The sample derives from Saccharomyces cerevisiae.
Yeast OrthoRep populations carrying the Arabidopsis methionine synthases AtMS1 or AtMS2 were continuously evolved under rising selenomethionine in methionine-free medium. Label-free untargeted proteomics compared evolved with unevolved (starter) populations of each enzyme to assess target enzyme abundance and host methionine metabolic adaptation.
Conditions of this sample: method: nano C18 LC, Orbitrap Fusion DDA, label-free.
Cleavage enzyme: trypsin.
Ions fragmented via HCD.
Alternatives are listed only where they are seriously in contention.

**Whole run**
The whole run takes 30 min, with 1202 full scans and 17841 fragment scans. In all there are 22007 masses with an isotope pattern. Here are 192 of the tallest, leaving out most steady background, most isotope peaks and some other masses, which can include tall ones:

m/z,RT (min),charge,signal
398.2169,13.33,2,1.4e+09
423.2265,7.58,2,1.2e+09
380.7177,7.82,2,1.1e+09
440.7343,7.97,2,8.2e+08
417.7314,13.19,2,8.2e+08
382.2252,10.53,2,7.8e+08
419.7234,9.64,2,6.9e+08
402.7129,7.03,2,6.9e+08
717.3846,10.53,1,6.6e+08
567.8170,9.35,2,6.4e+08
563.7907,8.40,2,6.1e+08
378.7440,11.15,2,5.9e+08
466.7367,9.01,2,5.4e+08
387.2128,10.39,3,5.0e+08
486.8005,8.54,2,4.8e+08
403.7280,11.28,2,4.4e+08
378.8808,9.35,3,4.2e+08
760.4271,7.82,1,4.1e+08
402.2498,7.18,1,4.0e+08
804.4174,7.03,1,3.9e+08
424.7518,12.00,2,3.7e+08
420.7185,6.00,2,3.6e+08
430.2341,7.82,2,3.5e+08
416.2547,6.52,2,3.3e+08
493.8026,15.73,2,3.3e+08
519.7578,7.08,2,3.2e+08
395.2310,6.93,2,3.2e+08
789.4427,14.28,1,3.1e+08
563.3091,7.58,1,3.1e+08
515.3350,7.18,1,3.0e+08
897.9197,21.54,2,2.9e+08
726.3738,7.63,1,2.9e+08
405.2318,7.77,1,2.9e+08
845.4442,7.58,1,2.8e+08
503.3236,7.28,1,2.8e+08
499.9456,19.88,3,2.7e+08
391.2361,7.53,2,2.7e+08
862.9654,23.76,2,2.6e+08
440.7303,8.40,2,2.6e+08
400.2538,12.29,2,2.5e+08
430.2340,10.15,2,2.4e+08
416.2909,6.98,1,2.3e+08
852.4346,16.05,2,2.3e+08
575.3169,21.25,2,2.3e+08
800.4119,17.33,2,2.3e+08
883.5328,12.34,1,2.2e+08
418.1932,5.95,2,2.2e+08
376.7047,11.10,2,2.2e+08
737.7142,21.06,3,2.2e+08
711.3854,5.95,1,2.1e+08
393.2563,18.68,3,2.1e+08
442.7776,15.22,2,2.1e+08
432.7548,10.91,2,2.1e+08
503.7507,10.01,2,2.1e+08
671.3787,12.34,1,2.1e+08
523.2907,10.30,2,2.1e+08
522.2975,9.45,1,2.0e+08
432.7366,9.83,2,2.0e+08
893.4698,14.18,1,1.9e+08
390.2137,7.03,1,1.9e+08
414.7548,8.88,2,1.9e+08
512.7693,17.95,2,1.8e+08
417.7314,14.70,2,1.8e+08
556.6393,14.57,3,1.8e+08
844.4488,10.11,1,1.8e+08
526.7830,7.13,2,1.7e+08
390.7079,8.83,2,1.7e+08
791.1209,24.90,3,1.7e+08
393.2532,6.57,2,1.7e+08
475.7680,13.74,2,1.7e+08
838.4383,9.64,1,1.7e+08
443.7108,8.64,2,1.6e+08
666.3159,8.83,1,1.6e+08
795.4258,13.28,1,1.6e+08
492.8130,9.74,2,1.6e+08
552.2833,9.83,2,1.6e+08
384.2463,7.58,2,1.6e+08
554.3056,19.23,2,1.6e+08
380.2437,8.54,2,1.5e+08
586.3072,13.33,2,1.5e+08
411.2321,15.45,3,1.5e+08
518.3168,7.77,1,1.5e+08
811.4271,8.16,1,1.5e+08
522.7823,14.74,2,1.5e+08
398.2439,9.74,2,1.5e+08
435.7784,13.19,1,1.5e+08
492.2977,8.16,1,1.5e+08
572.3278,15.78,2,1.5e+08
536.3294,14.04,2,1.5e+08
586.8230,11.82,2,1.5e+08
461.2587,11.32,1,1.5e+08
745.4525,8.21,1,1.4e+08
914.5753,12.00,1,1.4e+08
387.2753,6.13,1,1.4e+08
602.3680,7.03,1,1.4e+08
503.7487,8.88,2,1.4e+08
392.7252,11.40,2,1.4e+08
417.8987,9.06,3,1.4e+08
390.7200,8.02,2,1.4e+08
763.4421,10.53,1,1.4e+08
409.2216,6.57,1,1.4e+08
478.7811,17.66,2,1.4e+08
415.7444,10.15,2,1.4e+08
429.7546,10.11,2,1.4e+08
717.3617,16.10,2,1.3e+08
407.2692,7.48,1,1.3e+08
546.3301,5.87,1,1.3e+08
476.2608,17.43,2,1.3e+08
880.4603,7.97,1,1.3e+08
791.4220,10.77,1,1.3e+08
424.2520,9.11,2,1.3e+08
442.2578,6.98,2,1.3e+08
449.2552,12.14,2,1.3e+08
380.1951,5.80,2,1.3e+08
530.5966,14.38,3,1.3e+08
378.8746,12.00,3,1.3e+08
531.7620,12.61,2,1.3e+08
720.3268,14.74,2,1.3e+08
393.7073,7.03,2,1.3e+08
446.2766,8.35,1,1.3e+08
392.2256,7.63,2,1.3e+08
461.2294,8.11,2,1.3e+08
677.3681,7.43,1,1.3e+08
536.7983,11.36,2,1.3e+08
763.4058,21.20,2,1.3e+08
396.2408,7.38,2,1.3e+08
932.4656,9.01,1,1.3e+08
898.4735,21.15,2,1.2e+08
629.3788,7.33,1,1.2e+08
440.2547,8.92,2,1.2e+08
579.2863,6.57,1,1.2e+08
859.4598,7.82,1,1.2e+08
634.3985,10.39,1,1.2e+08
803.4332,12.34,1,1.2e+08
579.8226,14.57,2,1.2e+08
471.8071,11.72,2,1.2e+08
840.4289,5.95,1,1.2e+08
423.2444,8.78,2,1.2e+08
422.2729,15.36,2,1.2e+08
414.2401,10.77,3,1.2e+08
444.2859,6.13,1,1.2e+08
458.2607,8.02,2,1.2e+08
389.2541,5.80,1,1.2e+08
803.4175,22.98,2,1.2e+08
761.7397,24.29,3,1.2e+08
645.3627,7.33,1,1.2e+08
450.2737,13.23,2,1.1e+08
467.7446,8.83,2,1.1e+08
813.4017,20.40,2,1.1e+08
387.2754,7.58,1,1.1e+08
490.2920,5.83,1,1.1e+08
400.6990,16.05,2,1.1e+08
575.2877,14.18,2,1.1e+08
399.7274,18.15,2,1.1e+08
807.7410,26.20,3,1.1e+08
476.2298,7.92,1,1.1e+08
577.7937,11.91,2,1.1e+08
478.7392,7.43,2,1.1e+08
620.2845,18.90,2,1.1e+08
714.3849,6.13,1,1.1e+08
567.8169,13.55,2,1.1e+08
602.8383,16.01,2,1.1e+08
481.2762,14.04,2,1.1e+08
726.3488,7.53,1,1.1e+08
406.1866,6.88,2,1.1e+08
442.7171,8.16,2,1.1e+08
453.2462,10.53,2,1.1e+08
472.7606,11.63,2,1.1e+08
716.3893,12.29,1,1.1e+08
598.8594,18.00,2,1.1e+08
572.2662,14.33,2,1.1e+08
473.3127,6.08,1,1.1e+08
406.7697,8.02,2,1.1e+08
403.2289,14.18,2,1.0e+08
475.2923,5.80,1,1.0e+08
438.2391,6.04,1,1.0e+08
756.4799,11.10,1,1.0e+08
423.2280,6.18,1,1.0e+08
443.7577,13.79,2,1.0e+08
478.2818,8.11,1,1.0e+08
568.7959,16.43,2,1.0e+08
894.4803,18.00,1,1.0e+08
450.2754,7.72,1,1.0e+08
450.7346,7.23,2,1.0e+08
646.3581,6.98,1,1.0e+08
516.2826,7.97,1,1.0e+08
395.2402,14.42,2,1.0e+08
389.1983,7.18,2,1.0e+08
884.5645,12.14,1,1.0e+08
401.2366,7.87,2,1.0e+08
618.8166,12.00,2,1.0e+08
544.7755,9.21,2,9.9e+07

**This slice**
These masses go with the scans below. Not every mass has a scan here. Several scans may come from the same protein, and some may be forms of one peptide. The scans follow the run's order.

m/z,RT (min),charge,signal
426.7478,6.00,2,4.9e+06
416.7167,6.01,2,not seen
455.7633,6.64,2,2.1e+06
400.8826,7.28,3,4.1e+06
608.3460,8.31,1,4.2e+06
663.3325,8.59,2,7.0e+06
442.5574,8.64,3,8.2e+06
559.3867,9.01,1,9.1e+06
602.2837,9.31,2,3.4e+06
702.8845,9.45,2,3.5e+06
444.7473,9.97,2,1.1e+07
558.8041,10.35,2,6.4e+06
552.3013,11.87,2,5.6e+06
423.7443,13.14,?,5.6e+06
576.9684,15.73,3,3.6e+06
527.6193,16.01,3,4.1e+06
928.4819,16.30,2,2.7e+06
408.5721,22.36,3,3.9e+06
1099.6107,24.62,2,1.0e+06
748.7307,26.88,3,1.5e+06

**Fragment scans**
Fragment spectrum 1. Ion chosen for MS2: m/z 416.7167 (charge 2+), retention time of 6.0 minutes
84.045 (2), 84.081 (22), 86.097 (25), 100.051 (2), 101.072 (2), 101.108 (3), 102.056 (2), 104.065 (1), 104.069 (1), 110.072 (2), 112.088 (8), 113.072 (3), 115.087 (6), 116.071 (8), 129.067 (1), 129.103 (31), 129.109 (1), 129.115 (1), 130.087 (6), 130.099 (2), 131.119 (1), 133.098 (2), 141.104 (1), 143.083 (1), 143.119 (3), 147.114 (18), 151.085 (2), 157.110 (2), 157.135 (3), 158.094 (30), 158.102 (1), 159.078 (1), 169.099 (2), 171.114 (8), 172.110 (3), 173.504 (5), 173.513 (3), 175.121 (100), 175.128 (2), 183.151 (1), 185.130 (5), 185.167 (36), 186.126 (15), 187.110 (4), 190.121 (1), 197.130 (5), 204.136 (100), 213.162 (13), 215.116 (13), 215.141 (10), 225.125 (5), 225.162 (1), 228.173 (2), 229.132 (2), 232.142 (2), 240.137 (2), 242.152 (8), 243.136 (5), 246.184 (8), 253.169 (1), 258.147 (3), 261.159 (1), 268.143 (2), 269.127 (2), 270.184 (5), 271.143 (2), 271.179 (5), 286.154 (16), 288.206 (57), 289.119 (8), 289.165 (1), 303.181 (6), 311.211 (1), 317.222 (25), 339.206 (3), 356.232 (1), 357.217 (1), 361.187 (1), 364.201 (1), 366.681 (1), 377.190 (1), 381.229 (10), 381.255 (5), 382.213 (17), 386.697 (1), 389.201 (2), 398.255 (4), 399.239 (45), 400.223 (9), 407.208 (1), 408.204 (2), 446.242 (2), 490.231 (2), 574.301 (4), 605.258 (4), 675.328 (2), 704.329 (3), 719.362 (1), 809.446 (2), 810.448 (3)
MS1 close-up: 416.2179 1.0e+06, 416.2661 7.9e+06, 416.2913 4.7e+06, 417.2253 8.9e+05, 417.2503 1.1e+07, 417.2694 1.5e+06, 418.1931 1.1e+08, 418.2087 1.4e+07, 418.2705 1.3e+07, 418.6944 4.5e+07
ID: KVDEEGR, 0.99
Assigned peaks: 84.045 is imm. E-H2O | 84.081 is imm. K-NH3 | 101.108 is a1+ | 102.056 is imm. E | 112.088 is imm. R-NH3 | 129.115 is imm. R | 157.110 is y1-H2O+ | 158.094 is y1-NH3+ | 175.121 is y1+ | 215.116 is y2-NH3+ | 228.173 is b2+ | 232.142 is y2+ | 361.187 is y3+ | 408.204 is p-NH3++ | 490.231 is y4+ | 605.258 is y5+ | 704.329 is y6+

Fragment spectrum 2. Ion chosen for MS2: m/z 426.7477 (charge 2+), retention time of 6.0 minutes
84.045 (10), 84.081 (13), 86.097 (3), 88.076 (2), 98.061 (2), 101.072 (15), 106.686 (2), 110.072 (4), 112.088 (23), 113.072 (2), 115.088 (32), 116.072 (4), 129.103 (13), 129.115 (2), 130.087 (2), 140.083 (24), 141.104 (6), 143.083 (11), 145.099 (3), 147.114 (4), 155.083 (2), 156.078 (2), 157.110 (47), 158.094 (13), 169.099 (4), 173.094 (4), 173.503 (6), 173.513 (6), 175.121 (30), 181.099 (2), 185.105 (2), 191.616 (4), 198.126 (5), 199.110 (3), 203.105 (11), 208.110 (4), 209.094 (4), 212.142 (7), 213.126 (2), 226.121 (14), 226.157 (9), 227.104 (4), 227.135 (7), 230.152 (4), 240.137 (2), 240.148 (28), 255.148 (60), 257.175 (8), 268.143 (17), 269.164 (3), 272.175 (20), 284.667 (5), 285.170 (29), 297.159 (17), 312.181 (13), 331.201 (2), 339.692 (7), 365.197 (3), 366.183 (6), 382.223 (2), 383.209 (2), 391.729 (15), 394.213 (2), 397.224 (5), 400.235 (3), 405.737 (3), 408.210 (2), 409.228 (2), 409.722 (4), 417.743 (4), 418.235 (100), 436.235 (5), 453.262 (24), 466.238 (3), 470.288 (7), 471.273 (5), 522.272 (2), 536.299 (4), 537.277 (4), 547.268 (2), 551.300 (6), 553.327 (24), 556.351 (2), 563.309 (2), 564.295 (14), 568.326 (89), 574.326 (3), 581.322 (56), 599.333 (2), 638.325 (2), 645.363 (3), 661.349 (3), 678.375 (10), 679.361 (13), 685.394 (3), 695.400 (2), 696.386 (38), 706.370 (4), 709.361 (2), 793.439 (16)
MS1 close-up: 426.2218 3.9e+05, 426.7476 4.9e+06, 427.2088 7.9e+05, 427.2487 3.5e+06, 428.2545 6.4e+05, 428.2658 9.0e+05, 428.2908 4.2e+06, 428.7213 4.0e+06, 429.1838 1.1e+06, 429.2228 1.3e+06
ID: RQPAQPR, 0.99
Assigned peaks: 84.045 is imm. Q-NH3 | 101.072 is imm. Q | 112.088 is imm. R-NH3 | 129.115 is a1+ | 141.104 is int PA-CO | 157.110 is y1-H2O+ | 158.094 is y1-NH3+ | 169.099 is int PA | 175.121 is y1+ | 198.126 is int QP-CO | 226.121 is int QP | 227.135 is b4++ | 255.148 is y2-NH3+ | 257.175 is a2+ | 268.143 is b2-NH3+ | 272.175 is y2+ | 284.667 is y5++ | 285.170 is b2+ | 297.159 is int QPA | 339.692 is b6++ | 365.197 is b3-NH3+ | 382.223 is b3+ | 383.209 is y3-NH3+ | 394.213 is int PAQP | 400.235 is y3+ | 417.743 is p-H2O++ | 418.235 is p-NH3++ | 436.235 is b4-NH3+ | 453.262 is b4+ | 471.273 is y4+ | 551.300 is y5-NH3+ | 553.327 is a5+ | 563.309 is b5-H2O+ | 564.295 is b5-NH3+ | 568.326 is y5+ | 581.322 is b5+ | 661.349 is b6-NH3+ | 678.375 is b6+ | 679.361 is y6-NH3+ | 696.386 is y6+
Probably mixed in: AAATAAM[Oxidation]TK (2+), giving 143.083 is b2+ | 147.114 is y1+ | 466.238 is y4+ | 537.277 is y5+ | 638.325 is y6+ | 709.361 is y7+

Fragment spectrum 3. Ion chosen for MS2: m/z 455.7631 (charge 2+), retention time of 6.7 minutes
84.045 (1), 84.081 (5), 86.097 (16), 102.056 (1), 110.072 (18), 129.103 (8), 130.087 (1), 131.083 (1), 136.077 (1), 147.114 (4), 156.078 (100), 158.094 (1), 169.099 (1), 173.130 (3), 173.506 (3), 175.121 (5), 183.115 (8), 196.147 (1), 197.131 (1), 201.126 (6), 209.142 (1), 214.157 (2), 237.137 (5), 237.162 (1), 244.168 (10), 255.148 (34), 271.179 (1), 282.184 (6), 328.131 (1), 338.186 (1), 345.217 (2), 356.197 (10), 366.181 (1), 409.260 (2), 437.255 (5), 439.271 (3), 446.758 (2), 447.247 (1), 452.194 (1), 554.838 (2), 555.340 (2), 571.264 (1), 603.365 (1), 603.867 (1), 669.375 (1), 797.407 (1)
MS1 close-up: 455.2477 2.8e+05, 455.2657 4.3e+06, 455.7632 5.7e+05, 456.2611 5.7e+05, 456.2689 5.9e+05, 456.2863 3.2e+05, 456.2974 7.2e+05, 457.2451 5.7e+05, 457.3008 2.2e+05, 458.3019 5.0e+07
ID: QLVHQGTK, 0.25
Assigned peaks: 84.045 is imm. Q-NH3 | 84.081 is imm. K-NH3 | 86.097 is imm. L/I | 110.072 is imm. H | 129.103 is y1-H2O+ | 130.087 is y1-NH3+ | 147.114 is y1+ | 214.157 is a2+ | 446.758 is p-H2O++ | 447.247 is p-NH3++ | 669.375 is y6+

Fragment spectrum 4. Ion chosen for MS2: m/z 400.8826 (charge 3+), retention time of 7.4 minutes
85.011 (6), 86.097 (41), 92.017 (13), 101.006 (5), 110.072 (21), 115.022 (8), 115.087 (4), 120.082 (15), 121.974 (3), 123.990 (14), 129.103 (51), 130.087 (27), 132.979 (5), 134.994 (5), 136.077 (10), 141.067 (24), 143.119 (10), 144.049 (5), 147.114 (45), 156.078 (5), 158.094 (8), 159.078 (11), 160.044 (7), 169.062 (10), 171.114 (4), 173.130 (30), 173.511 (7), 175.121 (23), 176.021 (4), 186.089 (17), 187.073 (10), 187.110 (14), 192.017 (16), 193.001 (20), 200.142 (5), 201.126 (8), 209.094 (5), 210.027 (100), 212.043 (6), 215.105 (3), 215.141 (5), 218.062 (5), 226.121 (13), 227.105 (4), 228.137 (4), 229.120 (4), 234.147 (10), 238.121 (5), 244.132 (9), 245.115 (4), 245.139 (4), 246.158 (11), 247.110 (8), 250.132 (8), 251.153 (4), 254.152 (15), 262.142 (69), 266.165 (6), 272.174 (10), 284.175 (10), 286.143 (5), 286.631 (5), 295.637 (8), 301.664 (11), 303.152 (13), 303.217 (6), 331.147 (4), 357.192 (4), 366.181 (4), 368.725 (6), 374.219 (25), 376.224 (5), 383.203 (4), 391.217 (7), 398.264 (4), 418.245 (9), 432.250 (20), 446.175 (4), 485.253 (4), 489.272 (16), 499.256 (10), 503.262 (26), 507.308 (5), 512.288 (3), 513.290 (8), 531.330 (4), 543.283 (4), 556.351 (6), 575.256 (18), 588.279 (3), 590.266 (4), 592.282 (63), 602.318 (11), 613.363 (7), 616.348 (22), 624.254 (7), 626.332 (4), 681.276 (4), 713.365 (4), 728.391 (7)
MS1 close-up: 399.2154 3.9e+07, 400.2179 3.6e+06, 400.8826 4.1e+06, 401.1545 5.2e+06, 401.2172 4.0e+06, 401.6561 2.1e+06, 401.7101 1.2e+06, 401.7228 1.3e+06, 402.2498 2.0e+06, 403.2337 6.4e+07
ID: none found

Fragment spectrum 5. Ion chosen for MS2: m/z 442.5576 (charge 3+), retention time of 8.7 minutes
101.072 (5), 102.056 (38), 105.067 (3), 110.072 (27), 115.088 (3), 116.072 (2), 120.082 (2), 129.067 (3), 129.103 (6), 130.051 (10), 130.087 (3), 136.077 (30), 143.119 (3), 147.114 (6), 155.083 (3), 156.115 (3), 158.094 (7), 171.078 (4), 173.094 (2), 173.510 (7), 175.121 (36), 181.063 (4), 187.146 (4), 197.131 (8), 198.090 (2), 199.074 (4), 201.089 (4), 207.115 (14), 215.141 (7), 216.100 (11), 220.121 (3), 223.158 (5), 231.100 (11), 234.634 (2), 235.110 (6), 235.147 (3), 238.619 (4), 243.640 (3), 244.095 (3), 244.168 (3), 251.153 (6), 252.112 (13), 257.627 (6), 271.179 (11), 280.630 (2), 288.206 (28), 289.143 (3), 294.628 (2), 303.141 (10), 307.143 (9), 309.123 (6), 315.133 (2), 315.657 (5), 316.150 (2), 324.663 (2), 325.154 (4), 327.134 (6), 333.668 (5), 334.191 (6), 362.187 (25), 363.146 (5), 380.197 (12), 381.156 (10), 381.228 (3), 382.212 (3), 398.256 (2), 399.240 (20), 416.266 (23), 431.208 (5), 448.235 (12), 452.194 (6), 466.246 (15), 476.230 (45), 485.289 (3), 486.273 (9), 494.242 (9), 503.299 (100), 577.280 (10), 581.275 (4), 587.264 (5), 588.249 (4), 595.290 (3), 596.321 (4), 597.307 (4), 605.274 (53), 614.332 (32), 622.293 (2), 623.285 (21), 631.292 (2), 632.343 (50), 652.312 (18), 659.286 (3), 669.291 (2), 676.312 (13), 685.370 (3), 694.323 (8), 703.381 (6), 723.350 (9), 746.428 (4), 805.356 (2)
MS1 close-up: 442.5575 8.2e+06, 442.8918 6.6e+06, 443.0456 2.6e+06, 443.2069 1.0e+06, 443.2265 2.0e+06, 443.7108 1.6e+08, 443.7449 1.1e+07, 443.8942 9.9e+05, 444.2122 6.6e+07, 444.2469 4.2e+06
ID: EIHNEAESQLR, 0.99
Assigned peaks: 101.072 is imm. Q | 102.056 is a1+ | 110.072 is imm. H | 158.094 is y1-NH3+ | 173.094 is int EA-CO | 175.121 is y1+ | 198.090 is int SQ-H2O | 201.089 is int EA | 215.141 is a2+ | 216.100 is int SQ | 223.158 is int IH-CO | 238.619 is b4-H2O++ | 243.640 is y4-NH3++ | 244.095 is int NE | 251.153 is int IH | 252.112 is int HN | 271.179 is y2-NH3+ | 288.206 is y2+ | 303.141 is b5-H2O++ | 315.133 is int NEA | 362.187 is b3-H2O+ | 363.146 is int HNE-H2O | 380.197 is b3+ | 381.156 is int HNE | 398.256 is y3-H2O+ | 399.240 is y3-NH3+ | 416.266 is y3+ | 452.194 is int HNEA | 466.246 is a4+ | 476.230 is b4-H2O+ | 485.289 is y4-H2O+ | 486.273 is y4-NH3+ | 494.242 is b4+ | 503.299 is y4+ | 595.290 is a5+ | 605.274 is b5-H2O+ | 614.332 is y5-H2O+ | 623.285 is b5+ | 632.343 is y5+ | 676.312 is b6-H2O+ | 685.370 is y6-H2O+ | 694.323 is b6+ | 703.381 is y6+ | 805.356 is b7-H2O+

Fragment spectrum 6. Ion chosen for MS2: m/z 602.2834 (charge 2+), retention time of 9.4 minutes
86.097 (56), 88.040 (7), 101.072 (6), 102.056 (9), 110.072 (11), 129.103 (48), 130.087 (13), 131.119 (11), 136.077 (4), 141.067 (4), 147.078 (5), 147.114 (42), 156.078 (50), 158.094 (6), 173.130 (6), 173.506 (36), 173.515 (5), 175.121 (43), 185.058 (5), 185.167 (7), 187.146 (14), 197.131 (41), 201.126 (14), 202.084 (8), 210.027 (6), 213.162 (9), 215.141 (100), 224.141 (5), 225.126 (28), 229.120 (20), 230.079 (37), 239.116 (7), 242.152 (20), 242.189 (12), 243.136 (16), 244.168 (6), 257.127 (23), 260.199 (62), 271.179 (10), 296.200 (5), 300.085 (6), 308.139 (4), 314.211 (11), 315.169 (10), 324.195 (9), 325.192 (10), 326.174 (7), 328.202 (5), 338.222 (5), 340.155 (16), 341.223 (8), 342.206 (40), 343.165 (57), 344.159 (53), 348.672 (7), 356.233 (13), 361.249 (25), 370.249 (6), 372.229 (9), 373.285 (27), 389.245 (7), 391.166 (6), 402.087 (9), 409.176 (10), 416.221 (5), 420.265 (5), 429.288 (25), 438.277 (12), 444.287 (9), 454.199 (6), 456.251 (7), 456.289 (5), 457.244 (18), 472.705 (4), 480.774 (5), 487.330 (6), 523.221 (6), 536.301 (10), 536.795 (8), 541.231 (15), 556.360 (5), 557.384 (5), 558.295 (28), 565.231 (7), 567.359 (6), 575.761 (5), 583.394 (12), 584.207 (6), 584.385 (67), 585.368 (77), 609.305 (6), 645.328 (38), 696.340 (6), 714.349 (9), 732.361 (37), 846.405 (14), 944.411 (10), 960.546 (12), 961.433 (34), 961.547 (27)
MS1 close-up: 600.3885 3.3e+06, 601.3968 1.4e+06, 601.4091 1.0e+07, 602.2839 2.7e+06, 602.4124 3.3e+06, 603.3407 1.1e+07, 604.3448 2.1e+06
ID: ELDNSSTISTH, 0.99
Assigned peaks: 86.097 is imm. L/I | 88.040 is imm. D | 102.056 is a1+ | 110.072 is imm. H | 156.078 is y1+ | 215.141 is a2+ | 225.126 is b2-H2O+ | 239.116 is y2-H2O+ | 243.136 is b2+ | 257.127 is y2+ | 340.155 is b3-H2O+ | 343.165 is int LDN | 344.159 is y3+ | 454.199 is b4-H2O+ | 457.244 is y4+ | 472.705 is y9-NH3++ | 541.231 is b5-H2O+ | 558.295 is y5+ | 645.328 is y6+ | 714.349 is y7-H2O+ | 732.361 is y7+ | 846.405 is y8+ | 944.411 is y9-NH3+ | 961.433 is y9+

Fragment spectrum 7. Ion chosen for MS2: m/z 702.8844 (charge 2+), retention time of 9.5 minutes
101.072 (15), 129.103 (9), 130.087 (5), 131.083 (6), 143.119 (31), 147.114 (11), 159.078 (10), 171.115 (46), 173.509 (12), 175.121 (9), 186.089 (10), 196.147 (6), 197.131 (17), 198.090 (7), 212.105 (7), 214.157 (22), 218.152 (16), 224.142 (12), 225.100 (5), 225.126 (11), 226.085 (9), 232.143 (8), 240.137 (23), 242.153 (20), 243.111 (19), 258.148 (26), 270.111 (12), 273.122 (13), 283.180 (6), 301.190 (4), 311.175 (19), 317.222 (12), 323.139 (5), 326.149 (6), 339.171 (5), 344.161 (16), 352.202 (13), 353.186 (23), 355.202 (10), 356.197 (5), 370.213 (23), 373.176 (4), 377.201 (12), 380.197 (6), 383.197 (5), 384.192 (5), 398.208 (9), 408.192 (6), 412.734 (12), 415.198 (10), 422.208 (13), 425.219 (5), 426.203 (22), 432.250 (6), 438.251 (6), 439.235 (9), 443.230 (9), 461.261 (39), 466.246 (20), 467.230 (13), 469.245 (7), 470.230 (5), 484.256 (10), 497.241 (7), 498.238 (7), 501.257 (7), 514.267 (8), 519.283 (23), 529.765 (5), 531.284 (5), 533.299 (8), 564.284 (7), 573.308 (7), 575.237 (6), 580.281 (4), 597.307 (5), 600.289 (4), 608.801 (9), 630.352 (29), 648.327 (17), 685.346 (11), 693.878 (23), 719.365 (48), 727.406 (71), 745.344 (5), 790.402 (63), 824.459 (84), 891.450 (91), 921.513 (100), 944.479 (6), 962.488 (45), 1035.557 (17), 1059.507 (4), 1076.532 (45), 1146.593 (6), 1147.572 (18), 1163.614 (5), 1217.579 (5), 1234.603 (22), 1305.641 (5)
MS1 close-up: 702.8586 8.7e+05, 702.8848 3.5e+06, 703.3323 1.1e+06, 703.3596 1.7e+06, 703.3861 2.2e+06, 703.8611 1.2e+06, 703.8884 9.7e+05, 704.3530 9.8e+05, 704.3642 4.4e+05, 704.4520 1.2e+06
ID: QLQNPPPPPSTTK, 0.99
Assigned peaks: 101.072 is a1+ | 129.103 is y1-H2O+ | 130.087 is y1-NH3+ | 147.114 is y1+ | 214.157 is a2+ | 224.142 is b2-H2O+ | 225.126 is b2-NH3+ | 242.153 is b2+ | 352.202 is b3-H2O+ | 353.186 is b3-NH3+ | 355.202 is y7-H2O++ | 356.197 is int LQN | 370.213 is b3+ | 383.197 is int PPST | 412.734 is y8++ | 461.261 is y9++ | 466.246 is b4-H2O+ | 467.230 is b4-NH3+ | 484.256 is b4+ | 533.299 is y5+ | 564.284 is b5-NH3+ | 573.308 is y11-H2O++ | 630.352 is y6+ | 693.878 is p-H2O++ | 727.406 is y7+ | 824.459 is y8+ | 921.513 is y9+ | 1035.557 is y10+ | 1146.593 is y11-NH3+ | 1163.614 is y11+

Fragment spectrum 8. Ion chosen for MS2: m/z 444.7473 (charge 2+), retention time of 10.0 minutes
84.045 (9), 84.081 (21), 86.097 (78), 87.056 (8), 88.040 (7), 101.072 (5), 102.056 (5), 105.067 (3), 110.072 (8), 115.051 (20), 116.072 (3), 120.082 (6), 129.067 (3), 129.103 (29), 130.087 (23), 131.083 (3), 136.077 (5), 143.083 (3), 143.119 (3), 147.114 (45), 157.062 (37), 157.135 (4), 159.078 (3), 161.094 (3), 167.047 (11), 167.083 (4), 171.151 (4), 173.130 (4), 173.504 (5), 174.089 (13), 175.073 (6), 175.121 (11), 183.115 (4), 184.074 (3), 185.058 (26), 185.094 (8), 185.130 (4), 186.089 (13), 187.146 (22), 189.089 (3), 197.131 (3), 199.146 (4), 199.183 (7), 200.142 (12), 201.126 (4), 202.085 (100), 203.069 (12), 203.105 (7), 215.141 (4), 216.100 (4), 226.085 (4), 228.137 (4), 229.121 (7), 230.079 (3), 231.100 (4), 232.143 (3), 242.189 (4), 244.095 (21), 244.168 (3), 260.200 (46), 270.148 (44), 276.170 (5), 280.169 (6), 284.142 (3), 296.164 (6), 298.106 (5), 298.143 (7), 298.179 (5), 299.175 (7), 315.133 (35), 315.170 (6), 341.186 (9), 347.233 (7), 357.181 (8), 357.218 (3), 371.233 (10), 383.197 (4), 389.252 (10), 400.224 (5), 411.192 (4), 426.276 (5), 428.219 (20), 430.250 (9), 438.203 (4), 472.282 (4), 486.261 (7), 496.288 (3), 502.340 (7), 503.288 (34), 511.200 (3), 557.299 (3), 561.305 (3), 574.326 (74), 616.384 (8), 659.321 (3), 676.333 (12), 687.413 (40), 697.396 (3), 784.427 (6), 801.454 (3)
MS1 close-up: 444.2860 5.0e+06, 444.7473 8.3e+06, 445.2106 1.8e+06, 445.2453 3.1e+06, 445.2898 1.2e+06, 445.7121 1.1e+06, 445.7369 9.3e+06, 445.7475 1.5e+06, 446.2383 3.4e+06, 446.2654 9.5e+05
ID: SNIANEIK, 0.99
Assigned peaks: 84.045 is imm. E-H2O | 84.081 is imm. K-NH3 | 86.097 is imm. L/I | 87.056 is imm. N | 102.056 is imm. E | 129.103 is y1-H2O+ | 130.087 is y1-NH3+ | 147.114 is y1+ | 157.135 is int IA-CO | 174.089 is a2+ | 184.074 is b2-H2O+ | 185.058 is b2-NH3+ | 185.130 is int IA | 186.089 is int AN | 200.142 is int NI-CO | 202.085 is b2+ | 216.100 is int NE-CO | 226.085 is int NE-H2O | 228.137 is int NI | 242.189 is y2-H2O+ | 244.095 is int NE | 260.200 is y2+ | 298.143 is b3-NH3+ | 299.175 is int NIA | 315.133 is int ANE | 315.170 is b3+ | 357.181 is int NEI | 371.233 is y3-H2O+ | 428.219 is int IANE | 486.261 is y4-NH3+ | 503.288 is y4+ | 557.299 is y5-NH3+ | 574.326 is y5+ | 687.413 is y6+ | 784.427 is y7-NH3+ | 801.454 is y7+

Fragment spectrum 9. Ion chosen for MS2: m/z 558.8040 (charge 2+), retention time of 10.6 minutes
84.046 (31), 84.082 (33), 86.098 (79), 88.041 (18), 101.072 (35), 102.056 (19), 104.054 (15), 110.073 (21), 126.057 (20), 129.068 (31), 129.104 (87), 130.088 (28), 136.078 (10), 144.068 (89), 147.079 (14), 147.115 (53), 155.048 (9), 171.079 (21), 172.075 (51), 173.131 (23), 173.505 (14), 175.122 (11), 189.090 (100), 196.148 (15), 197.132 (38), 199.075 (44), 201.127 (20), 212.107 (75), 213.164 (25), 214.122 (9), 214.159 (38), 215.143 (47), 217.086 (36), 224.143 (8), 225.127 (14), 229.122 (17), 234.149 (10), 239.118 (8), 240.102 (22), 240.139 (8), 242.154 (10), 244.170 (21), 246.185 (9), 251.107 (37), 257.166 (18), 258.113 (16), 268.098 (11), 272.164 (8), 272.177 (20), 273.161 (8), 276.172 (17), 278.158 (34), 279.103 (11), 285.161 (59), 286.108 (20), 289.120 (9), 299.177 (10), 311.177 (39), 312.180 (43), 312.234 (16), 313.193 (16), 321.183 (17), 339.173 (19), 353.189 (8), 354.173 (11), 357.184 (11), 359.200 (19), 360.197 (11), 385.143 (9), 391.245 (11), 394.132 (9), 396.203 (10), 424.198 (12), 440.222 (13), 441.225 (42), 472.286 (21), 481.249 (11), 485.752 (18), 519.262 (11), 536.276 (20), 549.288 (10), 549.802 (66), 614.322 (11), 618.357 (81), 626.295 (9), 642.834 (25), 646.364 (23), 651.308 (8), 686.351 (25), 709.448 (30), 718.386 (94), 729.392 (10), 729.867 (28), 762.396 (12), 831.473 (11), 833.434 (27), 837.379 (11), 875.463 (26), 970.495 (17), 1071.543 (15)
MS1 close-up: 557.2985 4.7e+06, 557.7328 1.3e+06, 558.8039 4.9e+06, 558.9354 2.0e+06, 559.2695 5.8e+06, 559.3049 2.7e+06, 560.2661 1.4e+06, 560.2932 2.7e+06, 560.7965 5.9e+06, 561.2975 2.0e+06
ID: QIEQPSLSSK, 0.99
Assigned peaks: 84.046 is imm. E-H2O | 84.082 is imm. K-NH3 | 86.098 is imm. L/I | 101.072 is a1+ | 102.056 is imm. E | 129.104 is y1-H2O+ | 130.088 is y1-NH3+ | 147.115 is y1+ | 214.159 is a2+ | 224.143 is b2-H2O+ | 225.127 is b2-NH3+ | 234.149 is y2+ | 242.154 is b2+ | 321.183 is y3+ | 353.189 is b3-H2O+ | 354.173 is b3-NH3+ | 481.249 is b4-H2O+ | 549.802 is p-H2O++ | 618.357 is y6+ | 729.392 is y7-NH3+ | 875.463 is y8+ | 970.495 is b9+

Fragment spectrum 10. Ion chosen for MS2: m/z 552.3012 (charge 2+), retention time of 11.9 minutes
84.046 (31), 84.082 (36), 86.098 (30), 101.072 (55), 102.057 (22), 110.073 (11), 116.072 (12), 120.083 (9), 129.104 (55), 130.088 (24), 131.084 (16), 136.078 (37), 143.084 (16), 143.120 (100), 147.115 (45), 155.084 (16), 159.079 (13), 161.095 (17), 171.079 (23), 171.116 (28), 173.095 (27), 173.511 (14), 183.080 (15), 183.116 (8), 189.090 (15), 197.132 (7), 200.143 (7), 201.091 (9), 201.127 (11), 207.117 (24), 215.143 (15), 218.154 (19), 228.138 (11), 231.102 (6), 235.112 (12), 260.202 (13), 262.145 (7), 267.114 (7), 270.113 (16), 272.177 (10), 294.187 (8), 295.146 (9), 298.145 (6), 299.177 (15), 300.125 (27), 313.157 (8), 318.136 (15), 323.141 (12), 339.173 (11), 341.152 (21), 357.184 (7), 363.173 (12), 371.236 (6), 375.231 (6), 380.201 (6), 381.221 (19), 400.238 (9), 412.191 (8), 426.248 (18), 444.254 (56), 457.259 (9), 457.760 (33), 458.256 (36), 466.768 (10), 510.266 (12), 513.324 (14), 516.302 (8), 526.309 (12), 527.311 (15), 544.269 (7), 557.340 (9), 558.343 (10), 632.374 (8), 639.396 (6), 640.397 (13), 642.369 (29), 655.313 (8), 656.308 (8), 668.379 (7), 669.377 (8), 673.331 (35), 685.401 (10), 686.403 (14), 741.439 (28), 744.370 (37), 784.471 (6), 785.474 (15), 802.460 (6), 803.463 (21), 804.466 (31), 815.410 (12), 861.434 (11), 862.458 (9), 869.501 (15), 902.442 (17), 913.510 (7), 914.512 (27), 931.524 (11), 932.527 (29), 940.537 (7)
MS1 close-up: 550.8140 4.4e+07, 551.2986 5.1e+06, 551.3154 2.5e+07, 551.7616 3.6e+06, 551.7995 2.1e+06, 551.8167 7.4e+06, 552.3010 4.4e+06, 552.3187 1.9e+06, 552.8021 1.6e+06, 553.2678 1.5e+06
ID: YAQVEIQPR, 0.90
Assigned peaks: 84.046 is imm. E-H2O | 86.098 is imm. L/I | 101.072 is imm. Q | 102.057 is imm. E | 136.078 is imm. Y | 207.117 is a2+ | 235.112 is b2+ | 272.177 is y2+ | 363.173 is b3+ | 400.238 is y3+ | 426.248 is y7-H2O++ | 513.324 is y4+ | 642.369 is y5+ | 741.439 is y6+ | 815.410 is b7-NH3+ | 869.501 is y7+ | 940.537 is y8+

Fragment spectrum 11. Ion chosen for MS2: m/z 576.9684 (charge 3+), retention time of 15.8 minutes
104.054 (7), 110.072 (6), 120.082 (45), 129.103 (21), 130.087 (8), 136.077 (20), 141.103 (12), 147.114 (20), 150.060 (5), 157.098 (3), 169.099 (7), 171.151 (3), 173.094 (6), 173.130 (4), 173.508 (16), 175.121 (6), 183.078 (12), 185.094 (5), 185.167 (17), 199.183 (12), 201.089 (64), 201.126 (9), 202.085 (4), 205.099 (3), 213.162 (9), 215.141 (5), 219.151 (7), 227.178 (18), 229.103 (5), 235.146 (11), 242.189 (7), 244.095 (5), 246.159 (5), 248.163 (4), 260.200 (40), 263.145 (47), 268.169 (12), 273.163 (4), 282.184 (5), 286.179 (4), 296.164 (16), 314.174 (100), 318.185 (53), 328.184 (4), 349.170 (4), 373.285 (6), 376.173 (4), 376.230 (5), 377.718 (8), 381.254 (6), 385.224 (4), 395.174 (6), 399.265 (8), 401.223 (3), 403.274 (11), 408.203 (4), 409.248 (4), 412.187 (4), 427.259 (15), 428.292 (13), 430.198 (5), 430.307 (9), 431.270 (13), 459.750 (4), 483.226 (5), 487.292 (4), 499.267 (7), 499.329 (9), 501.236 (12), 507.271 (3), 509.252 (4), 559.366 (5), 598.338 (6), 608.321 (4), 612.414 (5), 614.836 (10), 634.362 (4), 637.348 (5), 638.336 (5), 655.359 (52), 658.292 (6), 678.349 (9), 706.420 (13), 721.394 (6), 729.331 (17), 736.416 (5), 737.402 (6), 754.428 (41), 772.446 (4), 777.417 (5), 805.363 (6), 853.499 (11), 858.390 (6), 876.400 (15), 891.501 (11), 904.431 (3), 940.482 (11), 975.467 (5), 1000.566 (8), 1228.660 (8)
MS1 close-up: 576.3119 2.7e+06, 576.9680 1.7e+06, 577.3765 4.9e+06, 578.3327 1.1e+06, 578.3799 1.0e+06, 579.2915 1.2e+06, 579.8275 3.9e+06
ID: APSSSAPMFVVGVNHTK, 0.99
Assigned peaks: 104.054 is imm. M | 110.072 is imm. H | 120.082 is imm. F | 129.103 is y1-H2O+ | 130.087 is y1-NH3+ | 141.103 is a2+ | 147.114 is y1+ | 169.099 is b2+ | 248.163 is y2+ | 328.184 is y6++ | 376.173 is int PMF | 377.718 is y7++ | 385.224 is y3+ | 408.203 is int GVNH | 412.187 is b5-H2O+ | 430.198 is b5+ | 483.226 is b6-H2O+ | 499.267 is y4+ | 501.236 is b6+ | 598.338 is y5+ | 614.836 is y11++ | 637.348 is y6-H2O+ | 638.336 is y6-NH3+ | 655.359 is y6+ | 729.331 is b8+ | 736.416 is y7-H2O+ | 737.402 is y7-NH3+ | 754.428 is y7+ | 853.499 is y8+ | 858.390 is b9-H2O+ | 876.400 is b9+ | 975.467 is b10+ | 1000.566 is y9+ | 1228.660 is y11+

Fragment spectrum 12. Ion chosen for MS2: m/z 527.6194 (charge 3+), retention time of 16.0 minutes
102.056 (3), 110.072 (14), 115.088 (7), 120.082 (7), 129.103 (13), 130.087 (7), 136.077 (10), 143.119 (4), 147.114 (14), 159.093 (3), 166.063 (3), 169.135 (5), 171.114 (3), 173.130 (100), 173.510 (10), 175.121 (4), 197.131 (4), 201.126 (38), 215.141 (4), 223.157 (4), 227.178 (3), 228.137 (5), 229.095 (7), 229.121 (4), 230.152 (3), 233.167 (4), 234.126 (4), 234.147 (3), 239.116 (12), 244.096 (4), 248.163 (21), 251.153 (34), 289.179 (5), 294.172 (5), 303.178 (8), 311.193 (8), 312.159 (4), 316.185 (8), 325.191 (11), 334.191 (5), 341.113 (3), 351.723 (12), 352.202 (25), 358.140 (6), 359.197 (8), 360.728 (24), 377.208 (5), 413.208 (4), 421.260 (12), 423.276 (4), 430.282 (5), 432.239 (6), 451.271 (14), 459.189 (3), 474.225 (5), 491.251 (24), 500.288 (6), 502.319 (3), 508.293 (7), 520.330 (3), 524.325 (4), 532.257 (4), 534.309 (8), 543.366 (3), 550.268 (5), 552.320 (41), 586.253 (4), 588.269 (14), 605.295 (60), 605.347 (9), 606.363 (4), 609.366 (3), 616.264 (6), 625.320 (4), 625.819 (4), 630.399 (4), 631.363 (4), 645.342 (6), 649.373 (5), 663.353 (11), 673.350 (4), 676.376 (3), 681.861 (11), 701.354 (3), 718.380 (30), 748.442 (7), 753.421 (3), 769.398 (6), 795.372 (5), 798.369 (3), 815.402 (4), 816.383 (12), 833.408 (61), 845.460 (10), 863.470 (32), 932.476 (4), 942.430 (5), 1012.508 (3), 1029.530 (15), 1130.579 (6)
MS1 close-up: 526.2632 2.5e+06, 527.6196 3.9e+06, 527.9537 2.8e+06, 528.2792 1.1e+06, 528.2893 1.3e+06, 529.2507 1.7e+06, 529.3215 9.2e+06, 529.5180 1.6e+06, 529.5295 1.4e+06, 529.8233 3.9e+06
ID: SLLHTPVDLNNETK, 0.99
Assigned peaks: 102.056 is imm. E | 110.072 is imm. H | 129.103 is y1-H2O+ | 130.087 is y1-NH3+ | 147.114 is y1+ | 169.135 is int PV-CO | 173.130 is a2+ | 197.131 is int PV | 201.126 is b2+ | 223.157 is int LH-CO | 227.178 is int LL | 228.137 is int LN | 229.095 is int NN | 229.121 is int DL | 230.152 is y2-H2O+ | 239.116 is int HT | 244.096 is int NE | 248.163 is y2+ | 251.153 is int LH | 312.159 is int PVD | 316.185 is b6-H2O++ | 325.191 is b6++ | 334.191 is int LHT-H2O | 352.202 is int LHT | 358.140 is int NNE | 359.197 is y3-H2O+ | 377.208 is y3+ | 413.208 is int TPVD | 423.276 is a4+ | 432.239 is b8++ | 451.271 is b4+ | 459.189 is int NNET | 474.225 is y4-NH3+ | 491.251 is y4+ | 524.325 is a5+ | 534.309 is b5-H2O+ | 552.320 is b5+ | 588.269 is y5-NH3+ | 605.295 is y5+ | 625.320 is y11-H2O++ | 625.819 is y11-H2O++ iso1 | 631.363 is b6-H2O+ | 649.373 is b6+ | 681.861 is y12-H2O++ | 701.354 is y6-NH3+ | 718.380 is y6+ | 748.442 is b7+ | 815.402 is y7-H2O+ | 816.383 is y7-NH3+ | 833.408 is y7+ | 845.460 is b8-H2O+ | 863.470 is b8+ | 932.476 is y8+ | 1012.508 is y9-NH3+ | 1029.530 is y9+ | 1130.579 is y10+

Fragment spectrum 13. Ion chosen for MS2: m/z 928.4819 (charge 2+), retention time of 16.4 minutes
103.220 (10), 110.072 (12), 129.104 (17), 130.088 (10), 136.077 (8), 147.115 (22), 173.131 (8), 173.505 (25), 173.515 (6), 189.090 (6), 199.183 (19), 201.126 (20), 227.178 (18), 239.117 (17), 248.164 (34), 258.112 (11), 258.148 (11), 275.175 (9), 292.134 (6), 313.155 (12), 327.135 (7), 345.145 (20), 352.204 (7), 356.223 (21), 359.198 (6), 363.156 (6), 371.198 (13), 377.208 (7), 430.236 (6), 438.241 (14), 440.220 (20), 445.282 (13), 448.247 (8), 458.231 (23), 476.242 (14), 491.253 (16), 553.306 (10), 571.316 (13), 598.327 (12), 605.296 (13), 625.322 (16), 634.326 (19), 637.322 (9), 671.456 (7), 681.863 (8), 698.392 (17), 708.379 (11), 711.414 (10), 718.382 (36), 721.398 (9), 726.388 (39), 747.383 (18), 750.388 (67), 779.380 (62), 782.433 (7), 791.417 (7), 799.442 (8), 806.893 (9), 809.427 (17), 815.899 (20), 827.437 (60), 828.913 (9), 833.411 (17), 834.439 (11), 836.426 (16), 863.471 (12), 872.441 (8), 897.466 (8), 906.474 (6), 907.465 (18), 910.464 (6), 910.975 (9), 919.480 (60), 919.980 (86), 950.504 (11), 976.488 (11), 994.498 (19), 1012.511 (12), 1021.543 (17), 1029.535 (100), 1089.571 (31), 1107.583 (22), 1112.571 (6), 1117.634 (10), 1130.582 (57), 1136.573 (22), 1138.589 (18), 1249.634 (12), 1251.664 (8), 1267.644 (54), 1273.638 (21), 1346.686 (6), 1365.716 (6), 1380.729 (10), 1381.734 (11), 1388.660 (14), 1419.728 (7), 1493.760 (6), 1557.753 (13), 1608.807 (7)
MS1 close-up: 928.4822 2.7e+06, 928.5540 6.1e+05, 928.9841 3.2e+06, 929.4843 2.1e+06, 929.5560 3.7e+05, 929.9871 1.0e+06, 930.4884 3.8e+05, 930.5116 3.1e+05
Against scan 12, the neutral mass is about 275.11 Da heavier. Recurring here: that scan's y2+, y3+, y4+, y5+, y6+, y7+, y9+ and y10+. Moved by the same mass: that scan's b2+ to 476.242 (b5+ here), b4+ to 726.388 (b7+ here), b5+ to 827.437 (b8+ here), b8+ to 1138.589 (b11+ here).
ID: TSSSLLHTPVDLNNETK, 0.99
Assigned peaks: 110.072 is imm. H | 129.104 is y1-H2O+ | 130.088 is y1-NH3+ | 147.115 is y1+ | 173.131 is int SL-CO | 189.090 is b2+ | 199.183 is int LL-CO | 201.126 is int SL | 227.178 is int LL | 239.117 is int HT | 248.164 is y2+ | 258.112 is b3-H2O+ | 345.145 is b4-H2O+ | 352.204 is int LHT | 359.198 is y3-H2O+ | 363.156 is b4+ | 377.208 is y3+ | 448.247 is a5+ | 458.231 is b5-H2O+ | 476.242 is b5+ | 491.253 is y4+ | 571.316 is b6-H2O+ | 605.296 is y5+ | 625.322 is y11-H2O++ | 634.326 is y11++ | 681.863 is y12-H2O++ | 698.392 is a7+ | 708.379 is b7-H2O+ | 718.382 is y6+ | 726.388 is b7+ | 799.442 is a8+ | 809.427 is b8-H2O+ | 827.437 is b8+ | 833.411 is y7+ | 834.439 is y15++ | 906.474 is b9-H2O+ | 919.480 is p-H2O++ | 919.980 is p-NH3++ | 1012.511 is y9-NH3+ | 1029.535 is y9+ | 1112.571 is y10-H2O+ | 1130.582 is y10+ | 1138.589 is b11+ | 1249.634 is y11-H2O+ | 1251.664 is b12+ | 1267.644 is y11+ | 1365.716 is b13+ | 1380.729 is y12+ | 1381.734 is y12+ iso1 | 1608.807 is b15+

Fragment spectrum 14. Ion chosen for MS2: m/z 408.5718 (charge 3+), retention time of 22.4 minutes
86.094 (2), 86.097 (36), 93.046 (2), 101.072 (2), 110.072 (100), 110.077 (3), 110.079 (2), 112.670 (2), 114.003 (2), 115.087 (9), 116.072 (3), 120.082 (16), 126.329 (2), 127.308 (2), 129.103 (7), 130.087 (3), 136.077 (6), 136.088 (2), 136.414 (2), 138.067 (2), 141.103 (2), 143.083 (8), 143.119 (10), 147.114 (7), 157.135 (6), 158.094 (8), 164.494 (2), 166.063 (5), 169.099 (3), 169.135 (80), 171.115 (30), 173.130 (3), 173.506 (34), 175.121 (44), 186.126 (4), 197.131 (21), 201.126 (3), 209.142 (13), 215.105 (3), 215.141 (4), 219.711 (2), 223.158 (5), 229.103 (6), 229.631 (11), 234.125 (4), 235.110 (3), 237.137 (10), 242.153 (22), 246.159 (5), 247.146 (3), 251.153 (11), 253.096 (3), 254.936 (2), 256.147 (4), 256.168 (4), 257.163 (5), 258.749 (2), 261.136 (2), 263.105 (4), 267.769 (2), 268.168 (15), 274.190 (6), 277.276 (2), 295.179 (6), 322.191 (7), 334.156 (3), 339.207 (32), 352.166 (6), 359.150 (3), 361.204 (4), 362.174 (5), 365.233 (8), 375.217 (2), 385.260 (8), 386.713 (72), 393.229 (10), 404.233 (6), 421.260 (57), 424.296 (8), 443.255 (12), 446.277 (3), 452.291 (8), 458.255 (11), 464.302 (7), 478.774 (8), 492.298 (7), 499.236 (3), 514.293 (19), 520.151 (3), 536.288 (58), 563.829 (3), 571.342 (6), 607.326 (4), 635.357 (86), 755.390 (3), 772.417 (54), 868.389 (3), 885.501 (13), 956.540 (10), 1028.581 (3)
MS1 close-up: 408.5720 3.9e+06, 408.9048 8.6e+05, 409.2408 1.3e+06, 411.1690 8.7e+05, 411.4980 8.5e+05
ID: PVAALHVDFVR, 0.99
Assigned peaks: 86.097 is imm. L/I | 110.072 is imm. H | 115.087 is int AA-CO | 120.082 is imm. F | 143.083 is int AA | 143.119 is int VA-CO | 158.094 is y1-NH3+ | 169.135 is a2+ | 171.115 is int VA | 175.121 is y1+ | 197.131 is b2+ | 209.142 is int HV-CO | 215.105 is int VD | 223.158 is int LH-CO | 235.110 is int DF-CO | 237.137 is int HV | 242.153 is int VAA | 247.146 is int FV | 251.153 is int LH | 256.168 is int AAL | 257.163 is y2-NH3+ | 263.105 is int DF | 268.168 is b3+ | 274.190 is y2+ | 295.179 is b6++ | 322.191 is int ALH | 339.207 is b4+ | 352.166 is int HVD | 362.174 is int VDF | 386.713 is y6++ | 393.229 is int AALH | 404.233 is y3-NH3+ | 421.260 is y3+ | 424.296 is a5+ | 443.255 is y7++ | 452.291 is b5+ | 478.774 is y8++ | 499.236 is int HVDF | 514.293 is y9++ | 536.288 is y4+ | 563.829 is y10++ | 571.342 is b6-H2O+ | 635.357 is y5+ | 755.390 is y6-NH3+ | 772.417 is y6+ | 885.501 is y7+ | 956.540 is y8+

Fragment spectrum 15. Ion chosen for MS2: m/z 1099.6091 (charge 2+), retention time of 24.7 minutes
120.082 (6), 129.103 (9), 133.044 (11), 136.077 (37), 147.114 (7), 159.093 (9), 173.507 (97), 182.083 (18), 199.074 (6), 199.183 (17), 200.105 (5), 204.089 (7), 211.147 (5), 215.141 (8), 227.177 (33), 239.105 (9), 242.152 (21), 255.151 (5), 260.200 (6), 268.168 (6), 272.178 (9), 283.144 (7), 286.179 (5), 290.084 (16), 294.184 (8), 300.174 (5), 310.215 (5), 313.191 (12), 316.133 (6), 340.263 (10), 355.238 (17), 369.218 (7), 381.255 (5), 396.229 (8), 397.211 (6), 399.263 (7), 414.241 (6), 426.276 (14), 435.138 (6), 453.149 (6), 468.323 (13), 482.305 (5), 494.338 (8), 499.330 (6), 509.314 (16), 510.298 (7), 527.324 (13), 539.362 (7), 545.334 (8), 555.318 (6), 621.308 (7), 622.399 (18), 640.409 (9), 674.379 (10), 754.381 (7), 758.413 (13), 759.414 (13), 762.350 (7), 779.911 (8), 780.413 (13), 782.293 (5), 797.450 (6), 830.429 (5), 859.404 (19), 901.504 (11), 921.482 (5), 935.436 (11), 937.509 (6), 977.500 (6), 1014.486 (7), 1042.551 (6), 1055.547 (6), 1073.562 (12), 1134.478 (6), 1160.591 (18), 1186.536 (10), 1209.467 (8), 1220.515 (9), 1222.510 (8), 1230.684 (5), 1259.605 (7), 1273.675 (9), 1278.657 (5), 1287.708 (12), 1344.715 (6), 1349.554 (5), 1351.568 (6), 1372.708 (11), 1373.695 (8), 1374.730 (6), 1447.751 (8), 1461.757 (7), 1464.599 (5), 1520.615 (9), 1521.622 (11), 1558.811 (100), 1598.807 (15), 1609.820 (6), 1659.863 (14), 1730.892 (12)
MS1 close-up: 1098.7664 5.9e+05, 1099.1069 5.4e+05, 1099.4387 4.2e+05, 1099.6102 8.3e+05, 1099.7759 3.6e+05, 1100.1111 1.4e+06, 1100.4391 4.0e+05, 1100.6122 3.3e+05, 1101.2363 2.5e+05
ID: ILLQATPSTLSGDQVEGDLLK, 0.99
Assigned peaks: 129.103 is y1-H2O+ | 147.114 is y1+ | 199.183 is a2+ | 227.177 is b2+ | 260.200 is y2+ | 313.191 is int LQA | 340.263 is b3+ | 355.238 is int LLQ | 414.241 is int LQAT | 426.276 is int LLQA | 468.323 is b4+ | 527.324 is y5-H2O+ | 539.362 is b5+ | 545.334 is y5+ | 622.399 is b6-H2O+ | 640.409 is b6+ | 674.379 is y6+ | 779.911 is y15++ | 780.413 is y15++ iso1 | 830.429 is y16++ | 901.504 is y8+ | 1055.547 is y10-H2O+ | 1073.562 is y10+ | 1160.591 is y11+ | 1273.675 is y12+ | 1374.730 is y13+ | 1461.757 is y14+ | 1558.811 is y15+ | 1659.863 is y16+ | 1730.892 is y17+

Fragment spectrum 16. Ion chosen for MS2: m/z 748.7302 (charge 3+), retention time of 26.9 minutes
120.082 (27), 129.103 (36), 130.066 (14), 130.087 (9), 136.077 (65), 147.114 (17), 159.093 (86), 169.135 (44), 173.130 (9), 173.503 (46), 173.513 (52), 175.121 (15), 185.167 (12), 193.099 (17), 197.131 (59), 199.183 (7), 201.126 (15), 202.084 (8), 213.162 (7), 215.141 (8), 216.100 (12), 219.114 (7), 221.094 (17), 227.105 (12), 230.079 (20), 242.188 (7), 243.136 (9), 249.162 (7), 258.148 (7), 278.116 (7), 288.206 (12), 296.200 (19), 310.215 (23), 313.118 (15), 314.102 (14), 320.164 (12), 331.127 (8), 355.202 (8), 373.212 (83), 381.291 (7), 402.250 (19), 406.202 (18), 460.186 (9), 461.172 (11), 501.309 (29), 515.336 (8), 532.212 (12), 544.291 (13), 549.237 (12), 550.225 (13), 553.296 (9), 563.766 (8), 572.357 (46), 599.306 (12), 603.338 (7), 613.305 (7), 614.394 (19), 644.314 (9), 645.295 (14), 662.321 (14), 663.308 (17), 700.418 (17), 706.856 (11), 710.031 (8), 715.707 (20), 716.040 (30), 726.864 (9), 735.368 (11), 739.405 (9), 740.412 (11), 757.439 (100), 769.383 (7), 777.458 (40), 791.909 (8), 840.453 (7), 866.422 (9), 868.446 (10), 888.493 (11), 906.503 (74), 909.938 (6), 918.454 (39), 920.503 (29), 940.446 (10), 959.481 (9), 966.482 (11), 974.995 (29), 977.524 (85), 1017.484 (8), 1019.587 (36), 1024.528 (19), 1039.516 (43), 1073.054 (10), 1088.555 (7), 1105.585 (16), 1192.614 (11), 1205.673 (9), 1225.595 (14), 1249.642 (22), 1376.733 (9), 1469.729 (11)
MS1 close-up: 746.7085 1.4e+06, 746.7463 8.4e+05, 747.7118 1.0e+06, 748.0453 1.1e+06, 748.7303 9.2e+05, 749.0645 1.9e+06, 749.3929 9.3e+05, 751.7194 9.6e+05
ID: VPVLSQDEGNWLEYLKPEK, 0.99
Assigned peaks: 129.103 is y1-H2O+ | 130.087 is y1-NH3+ | 136.077 is imm. Y | 147.114 is y1+ | 159.093 is imm. W | 169.135 is a2+ | 173.130 is int LS-CO | 185.167 is int VL-CO | 197.131 is b2+ | 201.126 is int LS | 213.162 is int VL | 215.141 is int LE-CO | 216.100 is int SQ | 227.105 is int PE | 242.188 is int LK | 243.136 is int LE | 258.148 is y2-H2O+ | 296.200 is b3+ | 310.215 is int PVL | 313.118 is int SQD-H2O | 331.127 is int SQD | 355.202 is y3-H2O+ | 373.212 is y3+ | 406.202 is int LEY | 501.309 is y4+ | 603.338 is y9++ | 614.394 is y5+ | 715.707 is y18+++ | 716.040 is y18+++ iso1 | 739.405 is b7+ | 777.458 is y6+ | 840.453 is a8+ | 866.422 is y14-NH3++ | 868.446 is b8+ | 888.493 is y7-H2O+ | 906.503 is y7+ | 909.938 is y15-NH3++ | 918.454 is y15++ | 966.482 is y16-NH3++ | 974.995 is y16++ | 1019.587 is y8+ | 1024.528 is y17++ | 1039.516 is b10+ | 1073.054 is y18++ | 1205.673 is y9+ | 1225.595 is b11+ | 1376.733 is y11+

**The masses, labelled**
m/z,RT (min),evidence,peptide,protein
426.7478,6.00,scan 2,RQPAQPR,RPL21A (or a close relative)
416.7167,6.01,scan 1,KVDEEGR,RPS21A (or a close relative)
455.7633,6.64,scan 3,QLVHQGTK (only a guess),"PGI1, if the peptide is right"
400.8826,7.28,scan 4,unlabelled,-
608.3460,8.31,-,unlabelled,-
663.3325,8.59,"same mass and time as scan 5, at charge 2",EIHNEAESQLR,FAS2
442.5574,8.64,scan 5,EIHNEAESQLR,FAS2
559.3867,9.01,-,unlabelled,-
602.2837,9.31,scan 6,ELDNSSTISTH,PGI1
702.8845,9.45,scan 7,QLQNPPPPPSTTK,PIL1
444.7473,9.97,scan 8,SNIANEIK,ADE3
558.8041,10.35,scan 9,QIEQPSLSSK,DEF1
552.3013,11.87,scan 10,YAQVEIQPR,FAS2
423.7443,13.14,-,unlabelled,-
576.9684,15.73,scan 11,APSSSAPMFVVGVNHTK,TDH1
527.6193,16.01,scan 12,SLLHTPVDLNNETK,MET6
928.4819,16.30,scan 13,TSSSLLHTPVDLNNETK,MET6
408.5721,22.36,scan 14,PVAALHVDFVR,MET6
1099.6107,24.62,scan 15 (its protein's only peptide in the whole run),ILLQATPSTLSGDQVEGDLLK,COT1 (rests on one peptide)
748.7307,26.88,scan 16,VPVLSQDEGNWLEYLKPEK,NNR1

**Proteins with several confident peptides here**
- Scans 5 and 10: 2 peptides of Fatty acid synthase subunit alpha (FAS2, P19097). These scans cover residues 977-985 and 1492-1502 of its 1887 residues.
- Scans 12, 13 and 14: 3 peptides of 5-methyltetrahydropteroyltriglutamate--homocysteine methyltransferase (MET6, P05694). These scans cover residues 267-277 and 333-349 of its 767 residues.